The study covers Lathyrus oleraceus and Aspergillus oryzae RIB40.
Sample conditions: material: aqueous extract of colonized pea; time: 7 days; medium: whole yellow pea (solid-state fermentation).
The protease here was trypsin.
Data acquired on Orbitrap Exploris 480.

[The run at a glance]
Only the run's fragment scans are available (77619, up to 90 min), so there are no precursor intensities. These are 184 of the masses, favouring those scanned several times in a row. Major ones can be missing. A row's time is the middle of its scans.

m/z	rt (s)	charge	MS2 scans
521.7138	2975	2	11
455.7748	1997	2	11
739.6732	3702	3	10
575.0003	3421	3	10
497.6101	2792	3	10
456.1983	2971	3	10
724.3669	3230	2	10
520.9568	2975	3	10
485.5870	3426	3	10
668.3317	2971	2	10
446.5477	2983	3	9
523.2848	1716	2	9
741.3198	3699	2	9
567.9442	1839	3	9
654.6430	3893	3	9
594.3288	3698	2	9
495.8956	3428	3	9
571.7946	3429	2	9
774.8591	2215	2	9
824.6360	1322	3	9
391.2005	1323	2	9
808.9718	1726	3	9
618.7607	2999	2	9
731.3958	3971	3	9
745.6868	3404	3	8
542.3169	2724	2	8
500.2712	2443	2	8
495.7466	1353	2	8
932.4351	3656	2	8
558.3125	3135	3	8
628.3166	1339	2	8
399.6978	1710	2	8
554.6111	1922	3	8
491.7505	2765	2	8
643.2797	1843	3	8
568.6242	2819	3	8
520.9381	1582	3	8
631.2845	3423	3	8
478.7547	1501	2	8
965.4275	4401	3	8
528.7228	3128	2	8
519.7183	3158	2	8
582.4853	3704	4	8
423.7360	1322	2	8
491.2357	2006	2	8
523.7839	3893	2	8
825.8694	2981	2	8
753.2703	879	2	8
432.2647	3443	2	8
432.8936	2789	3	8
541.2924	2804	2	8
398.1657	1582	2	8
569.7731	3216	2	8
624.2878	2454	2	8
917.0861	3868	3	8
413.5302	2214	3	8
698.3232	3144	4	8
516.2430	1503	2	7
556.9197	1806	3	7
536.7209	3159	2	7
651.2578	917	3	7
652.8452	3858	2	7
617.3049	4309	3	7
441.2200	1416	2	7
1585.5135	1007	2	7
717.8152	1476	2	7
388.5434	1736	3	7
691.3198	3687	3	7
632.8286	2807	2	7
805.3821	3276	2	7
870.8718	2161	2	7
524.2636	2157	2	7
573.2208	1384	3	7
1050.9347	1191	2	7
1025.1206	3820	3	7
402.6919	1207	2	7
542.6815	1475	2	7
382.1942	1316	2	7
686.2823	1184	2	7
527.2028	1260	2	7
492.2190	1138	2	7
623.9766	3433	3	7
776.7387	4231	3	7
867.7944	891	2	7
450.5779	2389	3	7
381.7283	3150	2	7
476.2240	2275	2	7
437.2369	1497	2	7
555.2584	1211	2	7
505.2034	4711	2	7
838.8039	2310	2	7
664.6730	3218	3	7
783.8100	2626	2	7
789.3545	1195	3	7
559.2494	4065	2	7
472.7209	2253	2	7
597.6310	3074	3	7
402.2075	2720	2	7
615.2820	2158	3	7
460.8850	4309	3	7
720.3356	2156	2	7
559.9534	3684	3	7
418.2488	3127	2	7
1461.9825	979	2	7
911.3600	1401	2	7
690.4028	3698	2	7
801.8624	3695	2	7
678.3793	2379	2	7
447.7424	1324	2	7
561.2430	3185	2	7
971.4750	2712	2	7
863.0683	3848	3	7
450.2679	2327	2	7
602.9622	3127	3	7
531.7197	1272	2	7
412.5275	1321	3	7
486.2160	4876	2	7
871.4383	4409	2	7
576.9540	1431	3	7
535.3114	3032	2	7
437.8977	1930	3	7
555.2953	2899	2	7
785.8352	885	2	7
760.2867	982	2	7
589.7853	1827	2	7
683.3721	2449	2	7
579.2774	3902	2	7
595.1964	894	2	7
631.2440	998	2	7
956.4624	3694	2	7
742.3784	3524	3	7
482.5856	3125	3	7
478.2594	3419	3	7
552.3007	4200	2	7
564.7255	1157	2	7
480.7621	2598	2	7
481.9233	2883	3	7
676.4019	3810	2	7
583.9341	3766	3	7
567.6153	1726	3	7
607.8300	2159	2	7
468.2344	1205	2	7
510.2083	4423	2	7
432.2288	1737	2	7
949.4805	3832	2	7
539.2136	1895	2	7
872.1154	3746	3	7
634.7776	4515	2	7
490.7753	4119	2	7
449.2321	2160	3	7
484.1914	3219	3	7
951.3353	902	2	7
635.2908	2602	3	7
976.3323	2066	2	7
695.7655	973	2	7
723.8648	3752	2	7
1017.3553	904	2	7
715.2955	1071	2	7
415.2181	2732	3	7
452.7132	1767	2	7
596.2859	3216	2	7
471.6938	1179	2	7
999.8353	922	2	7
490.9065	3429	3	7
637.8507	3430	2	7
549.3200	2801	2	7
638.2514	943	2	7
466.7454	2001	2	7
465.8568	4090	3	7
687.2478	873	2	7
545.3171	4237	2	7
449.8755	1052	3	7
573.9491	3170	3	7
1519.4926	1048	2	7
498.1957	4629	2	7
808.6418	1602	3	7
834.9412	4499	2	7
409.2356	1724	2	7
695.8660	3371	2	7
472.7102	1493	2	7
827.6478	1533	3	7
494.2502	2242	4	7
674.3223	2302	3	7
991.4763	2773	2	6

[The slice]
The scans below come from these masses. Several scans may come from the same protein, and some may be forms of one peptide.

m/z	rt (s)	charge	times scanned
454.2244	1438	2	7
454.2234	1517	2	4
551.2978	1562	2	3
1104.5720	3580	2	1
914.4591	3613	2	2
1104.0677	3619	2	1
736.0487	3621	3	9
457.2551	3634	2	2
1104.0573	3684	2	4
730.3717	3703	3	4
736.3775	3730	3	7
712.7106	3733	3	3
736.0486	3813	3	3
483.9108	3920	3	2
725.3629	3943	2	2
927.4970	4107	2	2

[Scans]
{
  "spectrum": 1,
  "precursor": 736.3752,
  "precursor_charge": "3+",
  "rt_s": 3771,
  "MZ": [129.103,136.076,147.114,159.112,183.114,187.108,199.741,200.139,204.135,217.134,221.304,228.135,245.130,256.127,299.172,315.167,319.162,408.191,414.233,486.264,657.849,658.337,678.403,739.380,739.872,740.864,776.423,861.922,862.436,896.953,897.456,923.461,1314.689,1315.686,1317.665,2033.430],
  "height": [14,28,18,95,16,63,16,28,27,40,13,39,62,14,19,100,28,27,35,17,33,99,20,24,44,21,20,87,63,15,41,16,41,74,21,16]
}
Annotated peaks: 147.114: y_1 +K, 204.135: y_2 +G, 319.162: y_3 +N[Deamidated], 776.423: y_8, 1315.686: y_13, 658.337: y_13²⁺, 739.872: y_14²⁺ +Y, 861.922: y_16²⁺ +PF, 897.456: y_17²⁺ +A, 187.108: b_2 +SV, 315.167: b_3 +Q, 414.233: b_4 +V, 129.103: y_1-H2O, 159.112: a_2, 200.139: int VQ-CO, 217.134: int PF-CO, 228.135: int VQ, 245.130: int PF, 299.172: int QVA, 408.191: int PFY, 136.076: immonium Y
Best candidate: SVQVAPFYPGTHFTAVSVN[Deamidated]GK (near certain, 98%)

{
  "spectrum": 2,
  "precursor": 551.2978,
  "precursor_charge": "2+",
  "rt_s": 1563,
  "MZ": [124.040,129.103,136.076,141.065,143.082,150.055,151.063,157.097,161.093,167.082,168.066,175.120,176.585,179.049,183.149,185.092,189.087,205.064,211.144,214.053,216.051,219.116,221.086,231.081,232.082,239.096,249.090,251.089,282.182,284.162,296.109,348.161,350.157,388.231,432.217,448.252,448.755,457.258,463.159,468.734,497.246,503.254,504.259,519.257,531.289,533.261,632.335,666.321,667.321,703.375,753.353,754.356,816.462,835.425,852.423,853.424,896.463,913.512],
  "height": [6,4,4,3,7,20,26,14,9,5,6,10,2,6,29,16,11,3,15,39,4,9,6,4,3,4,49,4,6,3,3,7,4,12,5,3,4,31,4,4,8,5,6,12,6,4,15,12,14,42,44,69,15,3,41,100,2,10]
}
Annotated peaks: 432.217: y_4, 531.289: y_5 +V, 632.335: y_6 +T, 703.375: y_7 +A, 816.462: y_8 +L, 913.512: y_9 +P, 457.258: y_9²⁺, 189.087: b_2 +ST, 129.103: y_1-H2O, 448.252: y_9-H2O²⁺, 161.093: a_2
Best candidate: STPLATVNNGK (near certain, 99%)

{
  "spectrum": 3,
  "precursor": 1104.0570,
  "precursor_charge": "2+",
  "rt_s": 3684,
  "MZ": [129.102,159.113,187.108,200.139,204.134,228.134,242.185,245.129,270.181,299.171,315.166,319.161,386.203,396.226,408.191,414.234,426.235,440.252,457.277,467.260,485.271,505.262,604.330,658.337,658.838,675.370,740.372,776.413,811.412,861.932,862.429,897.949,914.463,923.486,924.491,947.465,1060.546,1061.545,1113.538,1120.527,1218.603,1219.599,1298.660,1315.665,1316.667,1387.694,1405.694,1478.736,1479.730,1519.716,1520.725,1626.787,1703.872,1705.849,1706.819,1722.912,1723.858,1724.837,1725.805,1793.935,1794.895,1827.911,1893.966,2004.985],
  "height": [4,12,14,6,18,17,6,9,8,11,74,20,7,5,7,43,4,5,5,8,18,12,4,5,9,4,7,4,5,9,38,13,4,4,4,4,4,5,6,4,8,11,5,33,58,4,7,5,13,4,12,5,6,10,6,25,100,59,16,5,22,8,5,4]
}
The same neutral mass as scan 1, in a different charge state. Shared peaks include scan 1's b_3, b_4, y_2, y_3, y_8, y_13, y_13²⁺ and y_16²⁺.
Annotated peaks: 204.134: y_2 +GK, 319.161: y_3 +N[Deamidated], 505.262: y_5 +SV, 604.330: y_6 +V, 675.370: y_7 +A, 776.413: y_8 +T, 923.486: y_9 +F, 1060.546: y_10 +H, 1218.603: y_12 +GT, 1315.665: y_13 +P, 658.337: y_13²⁺, 1478.736: y_14 +Y, 861.932: y_16²⁺ +PF, 187.108: b_2 +SV, 315.166: b_3 +Q, 414.234: b_4 +V, 485.271: b_5 +A, 129.102: y_1-H2O, 396.226: b_4-H2O, 467.260: b_5-H2O, 159.113: a_2, 457.277: a_5, 299.171: int QVA, 408.191: int PFY, 924.491: y_9+i, 1061.545: y_10+i, 1219.599: y_12+i
Best candidate: SVQVAPFYPGTHFTAVSVN[Deamidated]GK (near certain, 98%)

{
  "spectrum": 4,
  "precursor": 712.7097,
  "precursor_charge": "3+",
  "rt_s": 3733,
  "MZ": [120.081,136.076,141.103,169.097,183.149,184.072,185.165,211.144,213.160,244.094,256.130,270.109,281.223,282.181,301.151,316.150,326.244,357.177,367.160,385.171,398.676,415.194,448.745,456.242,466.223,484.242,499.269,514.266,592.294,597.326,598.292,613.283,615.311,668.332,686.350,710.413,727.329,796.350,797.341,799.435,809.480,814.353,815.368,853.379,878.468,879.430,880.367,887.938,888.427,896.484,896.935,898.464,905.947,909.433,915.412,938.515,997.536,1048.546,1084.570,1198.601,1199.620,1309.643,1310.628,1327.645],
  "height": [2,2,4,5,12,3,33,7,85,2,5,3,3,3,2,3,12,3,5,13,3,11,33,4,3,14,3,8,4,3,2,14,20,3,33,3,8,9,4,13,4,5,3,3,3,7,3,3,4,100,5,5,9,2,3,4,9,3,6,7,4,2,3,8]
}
Annotated peaks: 301.151: y_3 +N[Ammonia-loss]GK, 415.194: y_4 +N, 514.266: y_5 +V, 615.311: y_6 +T, 686.350: y_7 +A, 799.435: y_8 +L, 896.484: y_9 +P, 448.745: y_9²⁺, 997.536: y_10 +T, 499.269: y_10²⁺, 1084.570: y_11 +S, 1198.601: y_12 +N, 1327.645: y_13 +E, 905.947: y_18²⁺, 213.160: b_2 +VL, 326.244: b_3 +I, 710.413: b_7, 809.480: b_8 +V, 938.515: b_9 +E, 598.292: y_6-NH3, 668.332: y_7-H2O, 878.468: y_9-H2O, 1309.643: y_13-H2O, 1310.628: y_13-NH3, 896.935: y_18-H2O²⁺, 185.165: a_2, 141.103: int PA-CO, 169.097: int PA, 183.149: int IP-CO, 211.144: int IP, 244.094: int EN, 256.130: int PAS, 282.181: int IPA, 316.150: int SEV, 385.171: int PASE, 484.242: int PASEV, 613.283: int PASEVE
Best candidate: VLIPASEVENSTPLATVNN[Ammonia-loss]GK (toss-up, 50%); else VLIPASEVENSTPLATVN[Ammonia-loss]NGK (long shot, 20%)
Positional isomers that this scan does not fully resolve.

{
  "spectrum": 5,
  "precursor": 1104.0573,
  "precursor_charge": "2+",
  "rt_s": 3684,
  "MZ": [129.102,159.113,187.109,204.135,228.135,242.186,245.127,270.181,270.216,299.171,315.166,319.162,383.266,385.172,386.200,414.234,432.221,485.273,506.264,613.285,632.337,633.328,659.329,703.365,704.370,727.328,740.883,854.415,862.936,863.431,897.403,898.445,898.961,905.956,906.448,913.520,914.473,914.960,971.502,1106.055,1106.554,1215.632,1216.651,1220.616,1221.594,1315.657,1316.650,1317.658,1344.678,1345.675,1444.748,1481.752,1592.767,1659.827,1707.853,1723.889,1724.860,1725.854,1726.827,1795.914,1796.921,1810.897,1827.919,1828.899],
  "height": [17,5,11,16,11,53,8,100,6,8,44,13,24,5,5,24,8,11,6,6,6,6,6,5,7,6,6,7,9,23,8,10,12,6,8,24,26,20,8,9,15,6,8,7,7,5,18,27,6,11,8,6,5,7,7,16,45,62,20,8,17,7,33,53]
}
The same precursor as scan 3 and at about the same time. Recurring here: that scan's b_2, b_3, b_4, b_5, y_2, y_3 and y_13.
Annotated peaks: 204.135: y_2 +GK, 319.162: y_3 +N[Deamidated], 1315.657: y_13, 187.109: b_2 +SV, 315.166: b_3 +Q, 414.234: b_4 +V, 485.273: b_5 +A, 129.102: y_1-H2O, 906.448: y_9-NH3, 971.502: b_9-H2O, 159.113: a_2
Best candidate: SVQVAPFYPGTHFTAVSVN[Deamidated]GK (toss-up, 50%)

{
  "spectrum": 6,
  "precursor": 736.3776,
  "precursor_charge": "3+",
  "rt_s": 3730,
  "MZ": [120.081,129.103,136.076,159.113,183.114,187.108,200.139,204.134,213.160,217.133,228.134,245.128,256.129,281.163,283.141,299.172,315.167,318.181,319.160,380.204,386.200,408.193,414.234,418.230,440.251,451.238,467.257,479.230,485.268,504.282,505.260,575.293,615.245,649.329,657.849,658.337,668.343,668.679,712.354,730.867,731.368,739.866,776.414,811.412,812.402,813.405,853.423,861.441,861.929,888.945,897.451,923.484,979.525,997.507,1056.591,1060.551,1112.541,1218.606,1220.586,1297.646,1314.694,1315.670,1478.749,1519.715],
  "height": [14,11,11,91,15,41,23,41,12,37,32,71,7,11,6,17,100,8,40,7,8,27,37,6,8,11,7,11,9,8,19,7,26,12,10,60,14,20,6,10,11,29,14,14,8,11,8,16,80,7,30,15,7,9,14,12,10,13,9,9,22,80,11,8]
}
Same precursor as scan 1. The peaks in common include scan 1's y_2, y_3, y_8, y_13, y_13²⁺, y_14²⁺, y_16²⁺ and y_17²⁺.
Annotated peaks: 204.134: y_2 +GK, 319.160: y_3 +N[Deamidated], 418.230: y_4 +V, 505.260: y_5 +S, 776.414: y_8 +TAV, 923.484: y_9 +F, 1060.551: y_10 +H, 1218.606: y_12 +GT, 1315.670: y_13 +P, 658.337: y_13²⁺, 1478.749: y_14 +Y, 739.866: y_14²⁺, 813.405: y_15²⁺ +F, 861.929: y_16²⁺ +P, 897.451: y_17²⁺ +A, 187.108: b_2 +SV, 315.167: b_3 +Q, 414.234: b_4 +V, 485.268: b_5 +A, 129.103: y_1-H2O, 380.204: y_8-NH3²⁺, 1297.646: y_13-H2O, 649.329: y_13-H2O²⁺, 730.867: y_14-H2O²⁺, 853.423: y_16-NH3²⁺, 888.945: y_17-NH3²⁺, 467.257: b_5-H2O, 159.113: a_2, 200.139: int VQ-CO, 217.133: int PF-CO, 228.134: int VQ, 245.128: int PF, 256.129: int PGT, 299.172: int QVA, 408.193: int PFY, 479.230: int APFY, 120.081: immonium F, 136.076: immonium Y, 731.368: y_14-H2O²⁺+i
Best candidate: SVQVAPFYPGTHFTAVSVN[Deamidated]GK (near certain, 99%)

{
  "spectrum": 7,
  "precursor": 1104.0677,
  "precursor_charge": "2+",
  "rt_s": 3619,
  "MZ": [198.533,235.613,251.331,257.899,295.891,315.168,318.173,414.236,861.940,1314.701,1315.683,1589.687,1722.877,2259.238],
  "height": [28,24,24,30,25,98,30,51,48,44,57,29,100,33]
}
Annotated peaks: 318.173: y_3 +NGK, 1314.701: y_13, 315.168: b_3 +SVQ, 414.236: b_4 +V
Best candidate: SVQVAPFYPGTHFTAVSVNGK via the M+1 peak (toss-up, 60%)

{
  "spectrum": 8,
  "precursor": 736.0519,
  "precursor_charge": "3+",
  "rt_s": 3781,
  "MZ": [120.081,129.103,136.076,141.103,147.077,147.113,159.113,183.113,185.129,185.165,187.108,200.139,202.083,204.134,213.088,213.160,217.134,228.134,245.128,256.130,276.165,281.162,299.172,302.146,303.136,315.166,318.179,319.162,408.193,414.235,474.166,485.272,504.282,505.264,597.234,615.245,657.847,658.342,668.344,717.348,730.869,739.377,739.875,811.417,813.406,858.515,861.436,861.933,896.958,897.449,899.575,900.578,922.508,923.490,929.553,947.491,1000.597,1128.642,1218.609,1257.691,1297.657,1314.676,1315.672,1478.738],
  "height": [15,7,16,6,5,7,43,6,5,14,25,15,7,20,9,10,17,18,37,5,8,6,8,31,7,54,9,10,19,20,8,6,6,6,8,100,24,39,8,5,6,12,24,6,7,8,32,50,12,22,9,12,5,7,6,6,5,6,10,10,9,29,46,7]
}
Against scan 3, this peptide measures about 0.97 Da lighter. Shared peaks include that scan's b_2, b_3, b_4, b_5 and y_2. Shifted by that mass, divided by the ion's charge: scan 3's y_9 to 922.508, y_13 to 1314.676, y_13²⁺ to 657.847, y_16²⁺ to 861.436.
Annotated peaks: 147.113: y_1 +K, 204.134: y_2 +G, 318.179: y_3 +N, 504.282: y_5 +SV, 922.508: y_9, 1314.676: y_13, 657.847: y_13²⁺, 739.377: y_14²⁺ +Y, 861.436: y_16²⁺ +PF, 896.958: y_17²⁺ +A, 187.108: b_2 +SV, 315.166: b_3 +Q, 414.235: b_4 +V, 485.272: b_5 +A, 129.103: y_1-H2O, 1297.657: y_13-NH3, 730.869: y_14-NH3²⁺, 159.113: a_2, 256.130: int PGT, 299.172: int QVA, 408.193: int PFY, 120.081: immonium F, 136.076: immonium Y, 861.933: y_16²⁺+i, 1315.672: y_13+i
Best candidate: SVQVAPFYPGTHFTAVSVNGK (very likely, 90%)

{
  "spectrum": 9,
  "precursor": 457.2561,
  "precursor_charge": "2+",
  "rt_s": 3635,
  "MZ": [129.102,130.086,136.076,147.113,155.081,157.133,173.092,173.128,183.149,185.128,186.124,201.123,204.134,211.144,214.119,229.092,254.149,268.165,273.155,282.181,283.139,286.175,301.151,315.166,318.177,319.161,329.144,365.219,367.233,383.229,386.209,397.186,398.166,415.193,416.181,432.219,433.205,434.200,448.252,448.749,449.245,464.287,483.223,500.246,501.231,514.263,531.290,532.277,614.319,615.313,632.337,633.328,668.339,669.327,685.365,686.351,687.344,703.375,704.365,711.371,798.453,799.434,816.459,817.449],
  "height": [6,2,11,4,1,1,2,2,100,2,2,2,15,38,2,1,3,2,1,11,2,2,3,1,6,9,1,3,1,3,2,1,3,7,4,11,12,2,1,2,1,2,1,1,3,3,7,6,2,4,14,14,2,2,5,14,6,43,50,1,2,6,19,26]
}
Against scan 2, the neutral mass is about 188.08 Da lighter. Shared peaks include that scan's y_4, y_5, y_6, y_7 and y_8.
Annotated peaks: 147.113: y_1 +K, 204.134: y_2 +G, 318.177: y_3 +N, 432.219: y_4 +N, 531.290: y_5 +V, 632.337: y_6 +T, 703.375: y_7 +A, 816.459: y_8 +L, 211.144: b_2 +PL, 282.181: b_3 +A, 383.229: b_4 +T, 129.102: y_1-H2O, 130.086: y_1-NH3, 186.124: y_2-H2O, 301.151: y_3-NH3, 415.193: y_4-NH3, 514.263: y_5-NH3, 615.313: y_6-NH3, 685.365: y_7-H2O, 686.351: y_7-NH3, 798.453: y_8-H2O, 799.434: y_8-NH3, 365.219: b_4-H2O, 464.287: b_5-H2O, 183.149: a_2, 448.252: precursor-H2O²⁺, 448.749: precursor-NH3²⁺, 155.081: int AT-H2O, 157.133: int LA-CO, 173.092: int AT, 173.128: int TV-CO, 185.128: int LA, 201.123: int TV, 214.119: int VN, 229.092: int NN, 268.165: int LAT-H2O, 286.175: int LAT, 315.166: int TVN
Best candidate: PLATVNNGK (near certain, 99%)

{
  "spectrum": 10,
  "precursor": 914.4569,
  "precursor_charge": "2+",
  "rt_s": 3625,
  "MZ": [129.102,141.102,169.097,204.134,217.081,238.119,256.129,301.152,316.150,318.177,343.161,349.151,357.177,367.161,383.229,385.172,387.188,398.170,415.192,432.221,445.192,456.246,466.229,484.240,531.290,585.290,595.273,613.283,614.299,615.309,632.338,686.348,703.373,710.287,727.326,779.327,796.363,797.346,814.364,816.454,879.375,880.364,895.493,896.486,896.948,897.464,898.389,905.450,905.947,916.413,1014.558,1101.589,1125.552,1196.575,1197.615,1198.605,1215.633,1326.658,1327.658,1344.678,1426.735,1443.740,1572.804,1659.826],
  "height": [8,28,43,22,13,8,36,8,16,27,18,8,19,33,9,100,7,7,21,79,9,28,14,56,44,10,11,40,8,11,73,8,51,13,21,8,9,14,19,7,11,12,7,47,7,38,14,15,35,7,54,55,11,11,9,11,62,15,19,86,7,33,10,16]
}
Compared with scan 2, the neutral mass is about 726.32 Da heavier. Shared peaks include that scan's y_4, y_5, y_6, y_7 and y_8.
Annotated peaks: 204.134: y_2 +GK, 318.177: y_3 +N, 432.221: y_4 +N, 531.290: y_5 +V, 632.338: y_6 +T, 703.373: y_7 +A, 816.454: y_8 +L, 1014.558: y_10 +TP, 1101.589: y_11 +S, 1215.633: y_12 +N, 1344.678: y_13 +E, 1443.740: y_14 +V, 1659.826: y_16 +SE, 169.097: b_2 +PA, 256.129: b_3 +S, 385.172: b_4 +E, 484.240: b_5 +V, 613.283: b_6 +E, 727.326: b_7 +N, 814.364: b_8 +S, 1125.552: b_11 +TPL, 1196.575: b_12 +A, 129.102: y_1-H2O, 301.152: y_3-NH3, 415.192: y_4-NH3, 615.309: y_6-NH3, 686.348: y_7-NH3, 895.493: y_9-H2O, 896.486: y_9-NH3, 1197.615: y_12-H2O, 1198.605: y_12-NH3, 1326.658: y_13-H2O, 1327.658: y_13-NH3, 238.119: b_3-H2O, 367.161: b_4-H2O, 466.229: b_5-H2O, 595.273: b_6-H2O, 141.102: a_2, 357.177: a_4, 456.246: a_5, 585.290: a_6, 905.450: precursor-H2O²⁺, 905.947: precursor-NH3²⁺, 217.081: int SE, 316.150: int SEV, 343.161: int VEN, 383.229: int TPLA, 387.188: int ASEV, 445.192: int SEVE
Best candidate: PASEVENSTPLATVNNGK (near certain, 99%)

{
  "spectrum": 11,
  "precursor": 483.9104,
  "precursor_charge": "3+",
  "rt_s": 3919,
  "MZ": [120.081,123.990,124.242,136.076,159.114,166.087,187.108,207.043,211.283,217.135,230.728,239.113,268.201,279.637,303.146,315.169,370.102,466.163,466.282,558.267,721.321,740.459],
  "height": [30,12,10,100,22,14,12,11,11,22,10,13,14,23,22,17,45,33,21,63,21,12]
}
Compared with scan 8, this peptide measures about 756.42 Da lighter. Recurring here: that scan's b_2 and b_3. Moved by the same mass, divided by the ion's charge: scan 8's y_9 to 166.087 (y_1 here), y_13²⁺ to 279.637 (y_5²⁺ here).
Annotated peaks: 166.087: y_1 +F, 303.146: y_2 +H, 558.267: y_5 +PGT, 279.637: y_5²⁺, 187.108: b_2 +SV, 315.169: b_3 +Q, 159.114: a_2, 239.113: int TH, 120.081: immonium F, 136.076: immonium Y
Best candidate: SVQVAPFYPGTHF (near certain, 99%)

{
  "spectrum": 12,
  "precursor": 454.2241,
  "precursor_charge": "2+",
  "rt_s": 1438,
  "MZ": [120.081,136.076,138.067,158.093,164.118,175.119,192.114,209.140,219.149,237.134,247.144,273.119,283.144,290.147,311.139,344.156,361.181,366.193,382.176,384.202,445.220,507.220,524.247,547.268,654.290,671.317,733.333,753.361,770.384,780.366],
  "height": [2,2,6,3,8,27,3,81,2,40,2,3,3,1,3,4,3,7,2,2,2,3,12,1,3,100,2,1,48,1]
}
Annotated peaks: 175.119: y_1 +R, 290.147: y_2 +D, 361.181: y_3 +A, 524.247: y_4 +Y, 671.317: y_5 +F, 770.384: y_6 +V, 237.134: b_2 +HV, 384.202: b_3 +F, 547.268: b_4 +Y, 733.333: b_6 +AD, 158.093: y_1-NH3, 273.119: y_2-NH3, 344.156: y_3-NH3, 507.220: y_4-NH3, 654.290: y_5-NH3, 753.361: y_6-NH3, 366.193: b_3-H2O, 209.140: a_2, 445.220: precursor-H2O²⁺, 219.149: int VF-CO, 247.144: int VF, 283.144: int FY-CO, 311.139: int FY, 382.176: int FYA, 120.081: immonium F, 136.076: immonium Y
Best candidate: HVFYADR (near certain, 99%)

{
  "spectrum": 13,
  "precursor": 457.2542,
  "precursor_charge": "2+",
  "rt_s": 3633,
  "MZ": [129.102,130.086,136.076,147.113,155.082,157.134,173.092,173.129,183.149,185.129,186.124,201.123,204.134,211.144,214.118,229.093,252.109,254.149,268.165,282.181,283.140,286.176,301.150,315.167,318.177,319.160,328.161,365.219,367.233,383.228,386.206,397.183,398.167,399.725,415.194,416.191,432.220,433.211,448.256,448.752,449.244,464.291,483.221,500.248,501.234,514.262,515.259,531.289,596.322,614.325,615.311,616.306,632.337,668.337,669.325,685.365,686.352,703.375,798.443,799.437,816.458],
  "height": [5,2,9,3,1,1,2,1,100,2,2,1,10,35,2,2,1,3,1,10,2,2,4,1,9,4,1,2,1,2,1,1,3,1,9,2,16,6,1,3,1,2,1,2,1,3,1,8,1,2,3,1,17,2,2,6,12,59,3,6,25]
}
Same precursor as scan 9 and at about the same time. Recurring here: scan 9's y_1, y_2, y_3, y_4, y_5, y_6, y_7 and y_8.
Annotated peaks: 147.113: y_1 +K, 204.134: y_2 +G, 318.177: y_3 +N, 432.220: y_4 +N, 531.289: y_5 +V, 632.337: y_6 +T, 703.375: y_7 +A, 816.458: y_8 +L, 211.144: b_2 +PL, 282.181: b_3 +A, 383.228: b_4 +T, 129.102: y_1-H2O, 130.086: y_1-NH3, 186.124: y_2-H2O, 301.150: y_3-NH3, 415.194: y_4-NH3, 514.262: y_5-NH3, 614.325: y_6-H2O, 615.311: y_6-NH3, 685.365: y_7-H2O, 686.352: y_7-NH3, 798.443: y_8-H2O, 799.437: y_8-NH3, 399.725: y_8-H2O²⁺, 365.219: b_4-H2O, 464.291: b_5-H2O, 183.149: a_2, 448.256: precursor-H2O²⁺, 155.082: int AT-H2O, 157.134: int LA-CO, 173.092: int AT, 173.129: int TV-CO, 185.129: int LA, 201.123: int TV, 214.118: int VN, 229.093: int NN, 268.165: int LAT-H2O, 286.176: int LAT, 315.167: int TVN, 328.161: int VNN, 386.206: int ATVN
Best candidate: PLATVNNGK (very likely, 90%)

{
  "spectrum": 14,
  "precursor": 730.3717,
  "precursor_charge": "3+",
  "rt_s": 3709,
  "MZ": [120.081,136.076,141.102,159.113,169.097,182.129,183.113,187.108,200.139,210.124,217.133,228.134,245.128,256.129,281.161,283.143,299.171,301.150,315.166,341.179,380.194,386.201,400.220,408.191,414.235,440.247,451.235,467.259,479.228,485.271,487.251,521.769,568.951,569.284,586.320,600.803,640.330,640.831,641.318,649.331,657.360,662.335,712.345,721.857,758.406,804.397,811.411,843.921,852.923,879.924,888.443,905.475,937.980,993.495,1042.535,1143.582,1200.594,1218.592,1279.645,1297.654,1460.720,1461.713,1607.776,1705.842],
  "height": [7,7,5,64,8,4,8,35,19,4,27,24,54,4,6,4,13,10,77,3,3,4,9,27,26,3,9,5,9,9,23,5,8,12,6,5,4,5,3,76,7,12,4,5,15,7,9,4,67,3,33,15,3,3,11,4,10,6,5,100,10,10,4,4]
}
Compared with scan 8, the neutral mass is about 17.04 Da lighter. Recurring here: that scan's b_2, b_3, b_4 and b_5. Moved by the same mass, divided by the ion's charge: scan 8's y_5 to 487.251, y_9 to 905.475, y_13 to 1297.654, y_13²⁺ to 649.331, y_16²⁺ to 852.923.
Annotated peaks: 301.150: y_3 +N[Ammonia-loss]GK, 400.220: y_4 +V, 487.251: y_5 +S, 586.320: y_6 +V, 657.360: y_7 +A, 758.406: y_8 +T, 905.475: y_9 +F, 1042.535: y_10 +H, 521.769: y_10²⁺, 1143.582: y_11 +T, 1200.594: y_12 +G, 600.803: y_12²⁺, 1297.654: y_13 +P, 649.331: y_13²⁺, 1460.720: y_14 +Y, 1607.776: y_15 +F, 804.397: y_15²⁺, 852.923: y_16²⁺ +P, 888.443: y_17²⁺ +A, 937.980: y_18²⁺ +V, 187.108: b_2 +SV, 315.166: b_3 +Q, 414.235: b_4 +V, 485.271: b_5 +A, 993.495: b_19²⁺, 640.330: y_7-NH3, 1279.645: y_13-H2O, 721.857: y_14-H2O²⁺, 843.921: y_16-H2O²⁺, 879.924: y_17-NH3²⁺, 169.097: b_2-H2O, 467.259: b_5-H2O, 159.113: a_2, 200.139: int VQ-CO, 217.133: int PF-CO, 228.134: int VQ, 245.128: int PF, 256.129: int PGT, 299.171: int QVA, 408.191: int PFY, 479.228: int APFY, 120.081: immonium F, 136.076: immonium Y, 1461.713: y_14+i
Best candidate: SVQVAPFYPGTHFTAVSVN[Ammonia-loss]GK (likely, 75%)

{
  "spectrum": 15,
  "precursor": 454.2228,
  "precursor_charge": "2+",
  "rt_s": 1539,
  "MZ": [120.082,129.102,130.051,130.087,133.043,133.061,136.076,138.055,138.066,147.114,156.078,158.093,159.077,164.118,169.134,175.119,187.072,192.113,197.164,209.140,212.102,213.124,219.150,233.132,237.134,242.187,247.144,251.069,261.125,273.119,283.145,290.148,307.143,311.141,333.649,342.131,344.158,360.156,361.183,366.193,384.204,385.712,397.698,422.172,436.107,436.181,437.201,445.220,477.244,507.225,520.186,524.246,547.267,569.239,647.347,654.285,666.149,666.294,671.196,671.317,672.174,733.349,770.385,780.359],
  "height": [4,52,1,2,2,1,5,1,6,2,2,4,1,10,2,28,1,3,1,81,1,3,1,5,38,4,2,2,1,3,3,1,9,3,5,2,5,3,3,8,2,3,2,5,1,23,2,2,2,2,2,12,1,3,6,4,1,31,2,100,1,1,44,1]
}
The same precursor as scan 12, but 2 min later. Shared peaks include scan 12's b_3, b_4, y_1, y_2, y_3, y_4, y_5 and y_6.
Annotated peaks: 175.119: y_1 +R, 290.148: y_2 +D, 361.183: y_3 +A, 524.246: y_4 +Y, 671.317: y_5 +F, 770.385: y_6 +V, 237.134: b_2 +HV, 384.204: b_3 +F, 547.267: b_4 +Y, 158.093: y_1-NH3, 273.119: y_2-NH3, 344.158: y_3-NH3, 507.225: y_4-NH3, 654.285: y_5-NH3, 366.193: b_3-H2O, 209.140: a_2, 445.220: precursor-H2O²⁺, 159.077: int AD-CO, 187.072: int AD, 219.150: int VF-CO, 247.144: int VF, 283.145: int FY-CO, 311.141: int FY, 120.082: immonium F, 136.076: immonium Y
Best candidate: HVFYADR (near certain, 99%)

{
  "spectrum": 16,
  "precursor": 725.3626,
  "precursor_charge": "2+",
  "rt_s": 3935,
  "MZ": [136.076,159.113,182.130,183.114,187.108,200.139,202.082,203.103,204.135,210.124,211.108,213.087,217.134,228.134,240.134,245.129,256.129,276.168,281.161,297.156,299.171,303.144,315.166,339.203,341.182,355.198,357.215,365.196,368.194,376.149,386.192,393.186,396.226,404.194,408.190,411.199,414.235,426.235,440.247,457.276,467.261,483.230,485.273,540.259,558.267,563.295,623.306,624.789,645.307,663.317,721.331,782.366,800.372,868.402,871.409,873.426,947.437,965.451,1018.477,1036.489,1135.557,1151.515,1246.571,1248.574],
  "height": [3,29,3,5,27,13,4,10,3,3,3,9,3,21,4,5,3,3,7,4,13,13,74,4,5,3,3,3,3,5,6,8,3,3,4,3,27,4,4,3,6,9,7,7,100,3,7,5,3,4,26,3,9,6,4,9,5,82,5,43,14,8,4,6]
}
The same neutral mass as scan 11, in a different charge state and at about the same time. Recurring here: that scan's b_2, b_3, y_2 and y_5.
Annotated peaks: 303.144: y_2 +HF, 404.194: y_3 +T, 558.267: y_5 +PG, 721.331: y_6 +Y, 868.402: y_7 +F, 965.451: y_8 +P, 483.230: y_8²⁺, 1036.489: y_9 +A, 1135.557: y_10 +V, 187.108: b_2 +SV, 315.166: b_3 +Q, 414.235: b_4 +V, 485.273: b_5 +A, 540.259: y_5-H2O, 947.437: y_8-H2O, 1018.477: y_9-H2O, 623.306: y_11-H2O²⁺, 297.156: b_3-H2O, 396.226: b_4-H2O, 467.261: b_5-H2O, 159.113: a_2, 457.276: a_5, 200.139: int VQ-CO, 217.134: int PF-CO, 228.134: int VQ, 245.129: int PF, 256.129: int PGT, 299.171: int QVA, 393.186: int PGTH, 408.190: int PFY, 663.317: int PFYPGT, 136.076: immonium Y
Best candidate: SVQVAPFYPGTHF (near certain, 99%)

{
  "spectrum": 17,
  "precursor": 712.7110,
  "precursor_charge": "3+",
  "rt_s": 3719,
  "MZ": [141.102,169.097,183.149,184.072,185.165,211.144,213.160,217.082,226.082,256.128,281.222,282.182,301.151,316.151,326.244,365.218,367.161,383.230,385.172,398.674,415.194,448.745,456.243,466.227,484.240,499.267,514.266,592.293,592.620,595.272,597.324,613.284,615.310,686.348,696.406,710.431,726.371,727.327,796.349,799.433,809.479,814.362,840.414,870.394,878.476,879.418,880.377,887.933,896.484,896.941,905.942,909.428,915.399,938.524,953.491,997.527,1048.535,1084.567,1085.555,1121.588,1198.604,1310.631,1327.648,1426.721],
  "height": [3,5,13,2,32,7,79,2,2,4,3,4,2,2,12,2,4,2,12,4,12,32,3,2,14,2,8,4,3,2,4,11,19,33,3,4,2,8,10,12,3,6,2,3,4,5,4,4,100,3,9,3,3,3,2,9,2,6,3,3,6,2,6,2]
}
Annotated peaks: 301.151: y_3 +N[Ammonia-loss]GK, 415.194: y_4 +N, 514.266: y_5 +V, 615.310: y_6 +T, 686.348: y_7 +A, 799.433: y_8 +L, 896.484: y_9 +P, 448.745: y_9²⁺, 997.527: y_10 +T, 499.267: y_10²⁺, 1084.567: y_11 +S, 1198.604: y_12 +N, 1327.648: y_13 +E, 1426.721: y_14 +V, 905.942: y_18²⁺, 213.160: b_2 +VL, 326.244: b_3 +I, 809.479: b_8, 938.524: b_9 +E, 878.476: y_9-H2O, 1310.631: y_13-NH3, 896.941: y_18-H2O²⁺, 953.491: y_19-H2O²⁺, 1121.588: b_11-H2O, 185.165: a_2, 141.102: int PA-CO, 169.097: int PA, 183.149: int IP-CO, 211.144: int IP, 217.082: int SE, 256.128: int PAS, 282.182: int IPA, 316.151: int SEV, 383.230: int TPLA, 385.172: int PASE, 484.240: int PASEV, 613.284: int PASEVE
Best candidate: VLIPASEVENSTPLATVNN[Ammonia-loss]GK (toss-up, 50%); else VLIPASEVENSTPLATVN[Ammonia-loss]NGK (long shot, 20%)
Positional isomers that this scan does not fully resolve.

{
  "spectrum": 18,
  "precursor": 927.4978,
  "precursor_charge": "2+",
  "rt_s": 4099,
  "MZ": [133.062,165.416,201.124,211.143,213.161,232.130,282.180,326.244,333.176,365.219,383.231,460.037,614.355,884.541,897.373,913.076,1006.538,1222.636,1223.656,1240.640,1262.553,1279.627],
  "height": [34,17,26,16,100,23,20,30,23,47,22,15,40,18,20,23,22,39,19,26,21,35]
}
Annotated peaks: 133.062: y_1 +N, 232.130: y_2 +V, 333.176: y_3 +T, 614.355: y_6 +PLA, 213.161: b_2 +VL, 326.244: b_3 +I, 1240.640: b_12, 1222.636: b_12-H2O, 201.124: int TV, 211.143: int IP, 282.180: int IPA, 383.231: int TPLA
Best candidate: VLIPASEVENSTPLATVN (very likely, 90%)

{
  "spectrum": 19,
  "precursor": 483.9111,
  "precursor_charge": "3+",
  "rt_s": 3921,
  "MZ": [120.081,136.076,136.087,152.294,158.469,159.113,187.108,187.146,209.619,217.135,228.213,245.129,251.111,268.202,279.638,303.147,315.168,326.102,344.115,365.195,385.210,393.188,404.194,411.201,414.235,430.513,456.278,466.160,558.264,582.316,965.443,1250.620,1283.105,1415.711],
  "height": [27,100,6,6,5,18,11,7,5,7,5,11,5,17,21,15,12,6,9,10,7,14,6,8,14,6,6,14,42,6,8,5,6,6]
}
The same neutral mass as scan 16, in a different charge state and at about the same time. Shared peaks include scan 16's b_2, b_3, b_4, y_2, y_3, y_5 and y_8.
Annotated peaks: 303.147: y_2 +HF, 404.194: y_3 +T, 558.264: y_5 +PG, 279.638: y_5²⁺, 965.443: y_8 +PFY, 187.108: b_2 +SV, 315.168: b_3 +Q, 414.235: b_4 +V, 582.316: b_6 +AP, 159.113: a_2, 217.135: int PF-CO, 245.129: int PF, 393.188: int PGTH, 120.081: immonium F, 136.076: immonium Y
Best candidate: SVQVAPFYPGTHF (near certain, 99%)

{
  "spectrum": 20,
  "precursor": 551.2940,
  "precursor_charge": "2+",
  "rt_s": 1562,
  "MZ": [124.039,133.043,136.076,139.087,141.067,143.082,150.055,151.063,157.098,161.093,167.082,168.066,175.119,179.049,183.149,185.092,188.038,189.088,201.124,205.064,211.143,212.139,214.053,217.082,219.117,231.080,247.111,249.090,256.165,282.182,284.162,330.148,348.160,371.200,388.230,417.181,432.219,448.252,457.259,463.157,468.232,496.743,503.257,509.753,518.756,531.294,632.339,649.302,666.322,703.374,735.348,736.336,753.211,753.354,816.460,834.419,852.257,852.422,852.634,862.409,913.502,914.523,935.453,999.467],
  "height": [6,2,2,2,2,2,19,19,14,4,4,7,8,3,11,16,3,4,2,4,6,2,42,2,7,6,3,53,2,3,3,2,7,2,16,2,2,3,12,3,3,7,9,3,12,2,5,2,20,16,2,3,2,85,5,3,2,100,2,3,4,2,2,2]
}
Same precursor as scan 2 and at about the same time. Shared peaks include scan 2's b_2, y_4, y_5, y_6, y_7, y_8, y_9 and y_9²⁺.
Annotated peaks: 432.219: y_4, 531.294: y_5 +V, 632.339: y_6 +T, 703.374: y_7 +A, 816.460: y_8 +L, 913.502: y_9 +P, 457.259: y_9²⁺, 189.088: b_2 +ST, 448.252: y_9-H2O²⁺, 161.093: a_2
Best candidate: STPLATVNNGK (likely, 75%)

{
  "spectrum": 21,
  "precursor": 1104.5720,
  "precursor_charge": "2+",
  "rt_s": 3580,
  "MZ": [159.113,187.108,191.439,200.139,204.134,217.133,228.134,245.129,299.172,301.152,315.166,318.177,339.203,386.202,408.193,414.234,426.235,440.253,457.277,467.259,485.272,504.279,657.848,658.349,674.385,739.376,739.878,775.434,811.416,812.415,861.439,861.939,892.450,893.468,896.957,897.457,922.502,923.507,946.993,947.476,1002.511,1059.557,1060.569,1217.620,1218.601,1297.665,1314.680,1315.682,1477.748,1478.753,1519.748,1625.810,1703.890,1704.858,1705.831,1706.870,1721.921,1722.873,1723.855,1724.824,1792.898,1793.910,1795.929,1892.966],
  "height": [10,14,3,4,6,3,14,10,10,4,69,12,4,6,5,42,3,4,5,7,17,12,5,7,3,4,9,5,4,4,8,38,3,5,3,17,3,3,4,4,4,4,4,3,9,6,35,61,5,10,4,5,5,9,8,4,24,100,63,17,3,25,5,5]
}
Annotated peaks: 204.134: y_2 +GK, 318.177: y_3 +N, 504.279: y_5 +SV, 674.385: y_7 +AV, 775.434: y_8 +T, 922.502: y_9 +F, 1059.557: y_10 +H, 1217.620: y_12 +GT, 1314.680: y_13 +P, 657.848: y_13²⁺, 1477.748: y_14 +Y, 739.376: y_14²⁺, 861.439: y_16²⁺ +PF, 1792.898: y_17 +A, 896.957: y_17²⁺, 187.108: b_2 +SV, 315.166: b_3 +Q, 414.234: b_4 +V, 485.272: b_5 +A, 892.450: b_8 +PFY, 301.152: y_3-NH3, 1297.665: y_13-NH3, 1704.858: y_16-NH3, 467.259: b_5-H2O, 159.113: a_2, 457.277: a_5, 299.172: int QVA, 408.193: int PFY, 658.349: y_13²⁺+i, 739.878: y_14²⁺+i, 861.939: y_16²⁺+i, 897.457: y_17²⁺+i, 923.507: y_9+i, 1060.569: y_10+i, 1315.682: y_13+i, 1478.753: y_14+i, 1793.910: y_17+i
Best candidate: SVQVAPFYPGTHFTAVSVNGK via the M+2 peak (near certain, 99%)

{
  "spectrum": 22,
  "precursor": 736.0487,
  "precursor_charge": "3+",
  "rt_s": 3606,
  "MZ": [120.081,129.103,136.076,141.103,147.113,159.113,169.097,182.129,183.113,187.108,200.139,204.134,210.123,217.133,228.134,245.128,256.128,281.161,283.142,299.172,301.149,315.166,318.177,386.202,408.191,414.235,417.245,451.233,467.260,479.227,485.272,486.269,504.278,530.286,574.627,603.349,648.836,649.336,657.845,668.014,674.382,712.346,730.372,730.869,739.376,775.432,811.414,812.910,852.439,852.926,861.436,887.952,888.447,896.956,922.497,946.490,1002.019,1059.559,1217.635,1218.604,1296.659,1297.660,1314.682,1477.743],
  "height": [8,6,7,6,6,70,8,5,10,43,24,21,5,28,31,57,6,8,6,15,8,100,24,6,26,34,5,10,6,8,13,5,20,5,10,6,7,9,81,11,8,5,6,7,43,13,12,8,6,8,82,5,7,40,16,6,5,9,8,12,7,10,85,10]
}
The same precursor as scan 8, but 3 min earlier. Shared peaks include scan 8's y_3, y_5, y_9, y_13, y_13²⁺, y_14²⁺, y_16²⁺ and y_17²⁺.
Annotated peaks: 147.113: y_1 +K, 204.134: y_2 +G, 318.177: y_3 +N, 417.245: y_4 +V, 504.278: y_5 +S, 603.349: y_6 +V, 674.382: y_7 +A, 775.432: y_8 +T, 922.497: y_9 +F, 1059.559: y_10 +H, 530.286: y_10²⁺, 1217.635: y_12 +GT, 1314.682: y_13 +P, 657.845: y_13²⁺, 1477.743: y_14 +Y, 739.376: y_14²⁺, 812.910: y_15²⁺ +F, 861.436: y_16²⁺ +P, 896.956: y_17²⁺ +A, 946.490: y_18²⁺ +V, 187.108: b_2 +SV, 315.166: b_3 +Q, 414.235: b_4 +V, 485.272: b_5 +A, 129.103: y_1-H2O, 301.149: y_3-NH3, 486.269: y_5-H2O, 1296.659: y_13-H2O, 1297.660: y_13-NH3, 648.836: y_13-H2O²⁺, 649.336: y_13-NH3²⁺, 730.869: y_14-NH3²⁺, 852.439: y_16-H2O²⁺, 852.926: y_16-NH3²⁺, 887.952: y_17-H2O²⁺, 888.447: y_17-NH3²⁺, 169.097: b_2-H2O, 467.260: b_5-H2O, 159.113: a_2, 730.372: precursor-NH3³⁺, 200.139: int VQ-CO, 217.133: int PF-CO, 228.134: int VQ, 245.128: int PF, 256.128: int PGT, 299.172: int QVA, 408.191: int PFY, 479.227: int APFY, 120.081: immonium F, 136.076: immonium Y
Best candidate: SVQVAPFYPGTHFTAVSVNGK (near certain, 99%)

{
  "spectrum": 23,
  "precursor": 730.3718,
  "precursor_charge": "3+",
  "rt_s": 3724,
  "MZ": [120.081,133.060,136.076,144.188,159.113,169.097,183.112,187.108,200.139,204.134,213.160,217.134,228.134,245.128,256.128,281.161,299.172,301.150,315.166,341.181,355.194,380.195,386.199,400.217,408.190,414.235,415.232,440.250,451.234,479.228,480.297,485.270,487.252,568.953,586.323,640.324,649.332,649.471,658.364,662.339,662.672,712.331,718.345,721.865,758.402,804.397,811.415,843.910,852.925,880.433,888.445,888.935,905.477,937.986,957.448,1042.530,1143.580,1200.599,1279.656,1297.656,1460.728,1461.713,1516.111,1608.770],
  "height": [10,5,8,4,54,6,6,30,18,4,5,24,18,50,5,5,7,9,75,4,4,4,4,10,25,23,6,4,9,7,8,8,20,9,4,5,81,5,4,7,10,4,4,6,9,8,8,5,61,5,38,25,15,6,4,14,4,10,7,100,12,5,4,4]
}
Compared with scan 22, this peptide measures about 17.03 Da lighter. The peaks in common include scan 22's b_2, b_3, b_4, b_5 and y_2. Shifted by that mass: that scan's y_3 to 301.150, y_4 to 400.217, y_5 to 487.252, y_6 to 586.323, y_8 to 758.402.
Annotated peaks: 204.134: y_2 +GK, 301.150: y_3 +N[Ammonia-loss], 400.217: y_4 +V, 487.252: y_5 +S, 586.323: y_6 +V, 758.402: y_8 +TA, 905.477: y_9 +F, 1042.530: y_10 +H, 1143.580: y_11 +T, 1200.599: y_12 +G, 1297.656: y_13 +P, 649.332: y_13²⁺, 1460.728: y_14 +Y, 804.397: y_15²⁺ +F, 852.925: y_16²⁺ +P, 888.445: y_17²⁺ +A, 937.986: y_18²⁺ +V, 187.108: b_2 +SV, 315.166: b_3 +Q, 414.235: b_4 +V, 485.270: b_5 +A, 640.324: y_7-NH3, 1279.656: y_13-H2O, 721.865: y_14-H2O²⁺, 843.910: y_16-H2O²⁺, 169.097: b_2-H2O, 159.113: a_2, 200.139: int VQ-CO, 217.134: int PF-CO, 228.134: int VQ, 245.128: int PF, 256.128: int PGT, 299.172: int QVA, 408.190: int PFY, 415.232: int VAPF, 479.228: int APFY, 120.081: immonium F, 136.076: immonium Y
Best candidate: SVQVAPFYPGTHFTAVSVN[Ammonia-loss]GK (likely, 75%)

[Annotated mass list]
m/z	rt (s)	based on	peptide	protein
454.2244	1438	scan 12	HVFYADR	sspA
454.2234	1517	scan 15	HVFYADR	sspA
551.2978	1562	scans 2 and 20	STPLATVNNGK	sspA
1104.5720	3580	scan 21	SVQVAPFYPGTHFTAVSVNGK via the M+2 peak	sspA
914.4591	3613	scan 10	PASEVENSTPLATVNNGK	sspA
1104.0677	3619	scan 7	SVQVAPFYPGTHFTAVSVNGK via the M+1 peak (uncertain)	sspA, if the peptide is right
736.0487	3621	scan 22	SVQVAPFYPGTHFTAVSVNGK	sspA
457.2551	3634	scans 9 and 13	PLATVNNGK	sspA
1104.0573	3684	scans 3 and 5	SVQVAPFYPGTHFTAVSVN[Deamidated]GK	sspA
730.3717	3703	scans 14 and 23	SVQVAPFYPGTHFTAVSVN[Ammonia-loss]GK (uncertain)	sspA, if the peptide is right
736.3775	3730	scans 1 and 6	SVQVAPFYPGTHFTAVSVN[Deamidated]GK	sspA
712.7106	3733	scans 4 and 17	VLIPASEVENSTPLATVNN[Ammonia-loss]GK (uncertain)	sspA, if the peptide is right
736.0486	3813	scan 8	SVQVAPFYPGTHFTAVSVNGK	sspA
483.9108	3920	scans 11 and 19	SVQVAPFYPGTHF	sspA
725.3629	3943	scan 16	SVQVAPFYPGTHF	sspA
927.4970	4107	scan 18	VLIPASEVENSTPLATVN	sspA

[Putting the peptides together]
- Scans 1, 2, 3, 6, 8, 9, 10, 11, 12, 13, 15, 16, 18, 19, 21 and 22: 7 peptides of SspA (sspA, C5H8J4). These scans cover residues 210-230, 232-238 and 252-272 of its 305 residues. Scans 4, 5, 7, 14, 17, 20 and 23 may belong here too.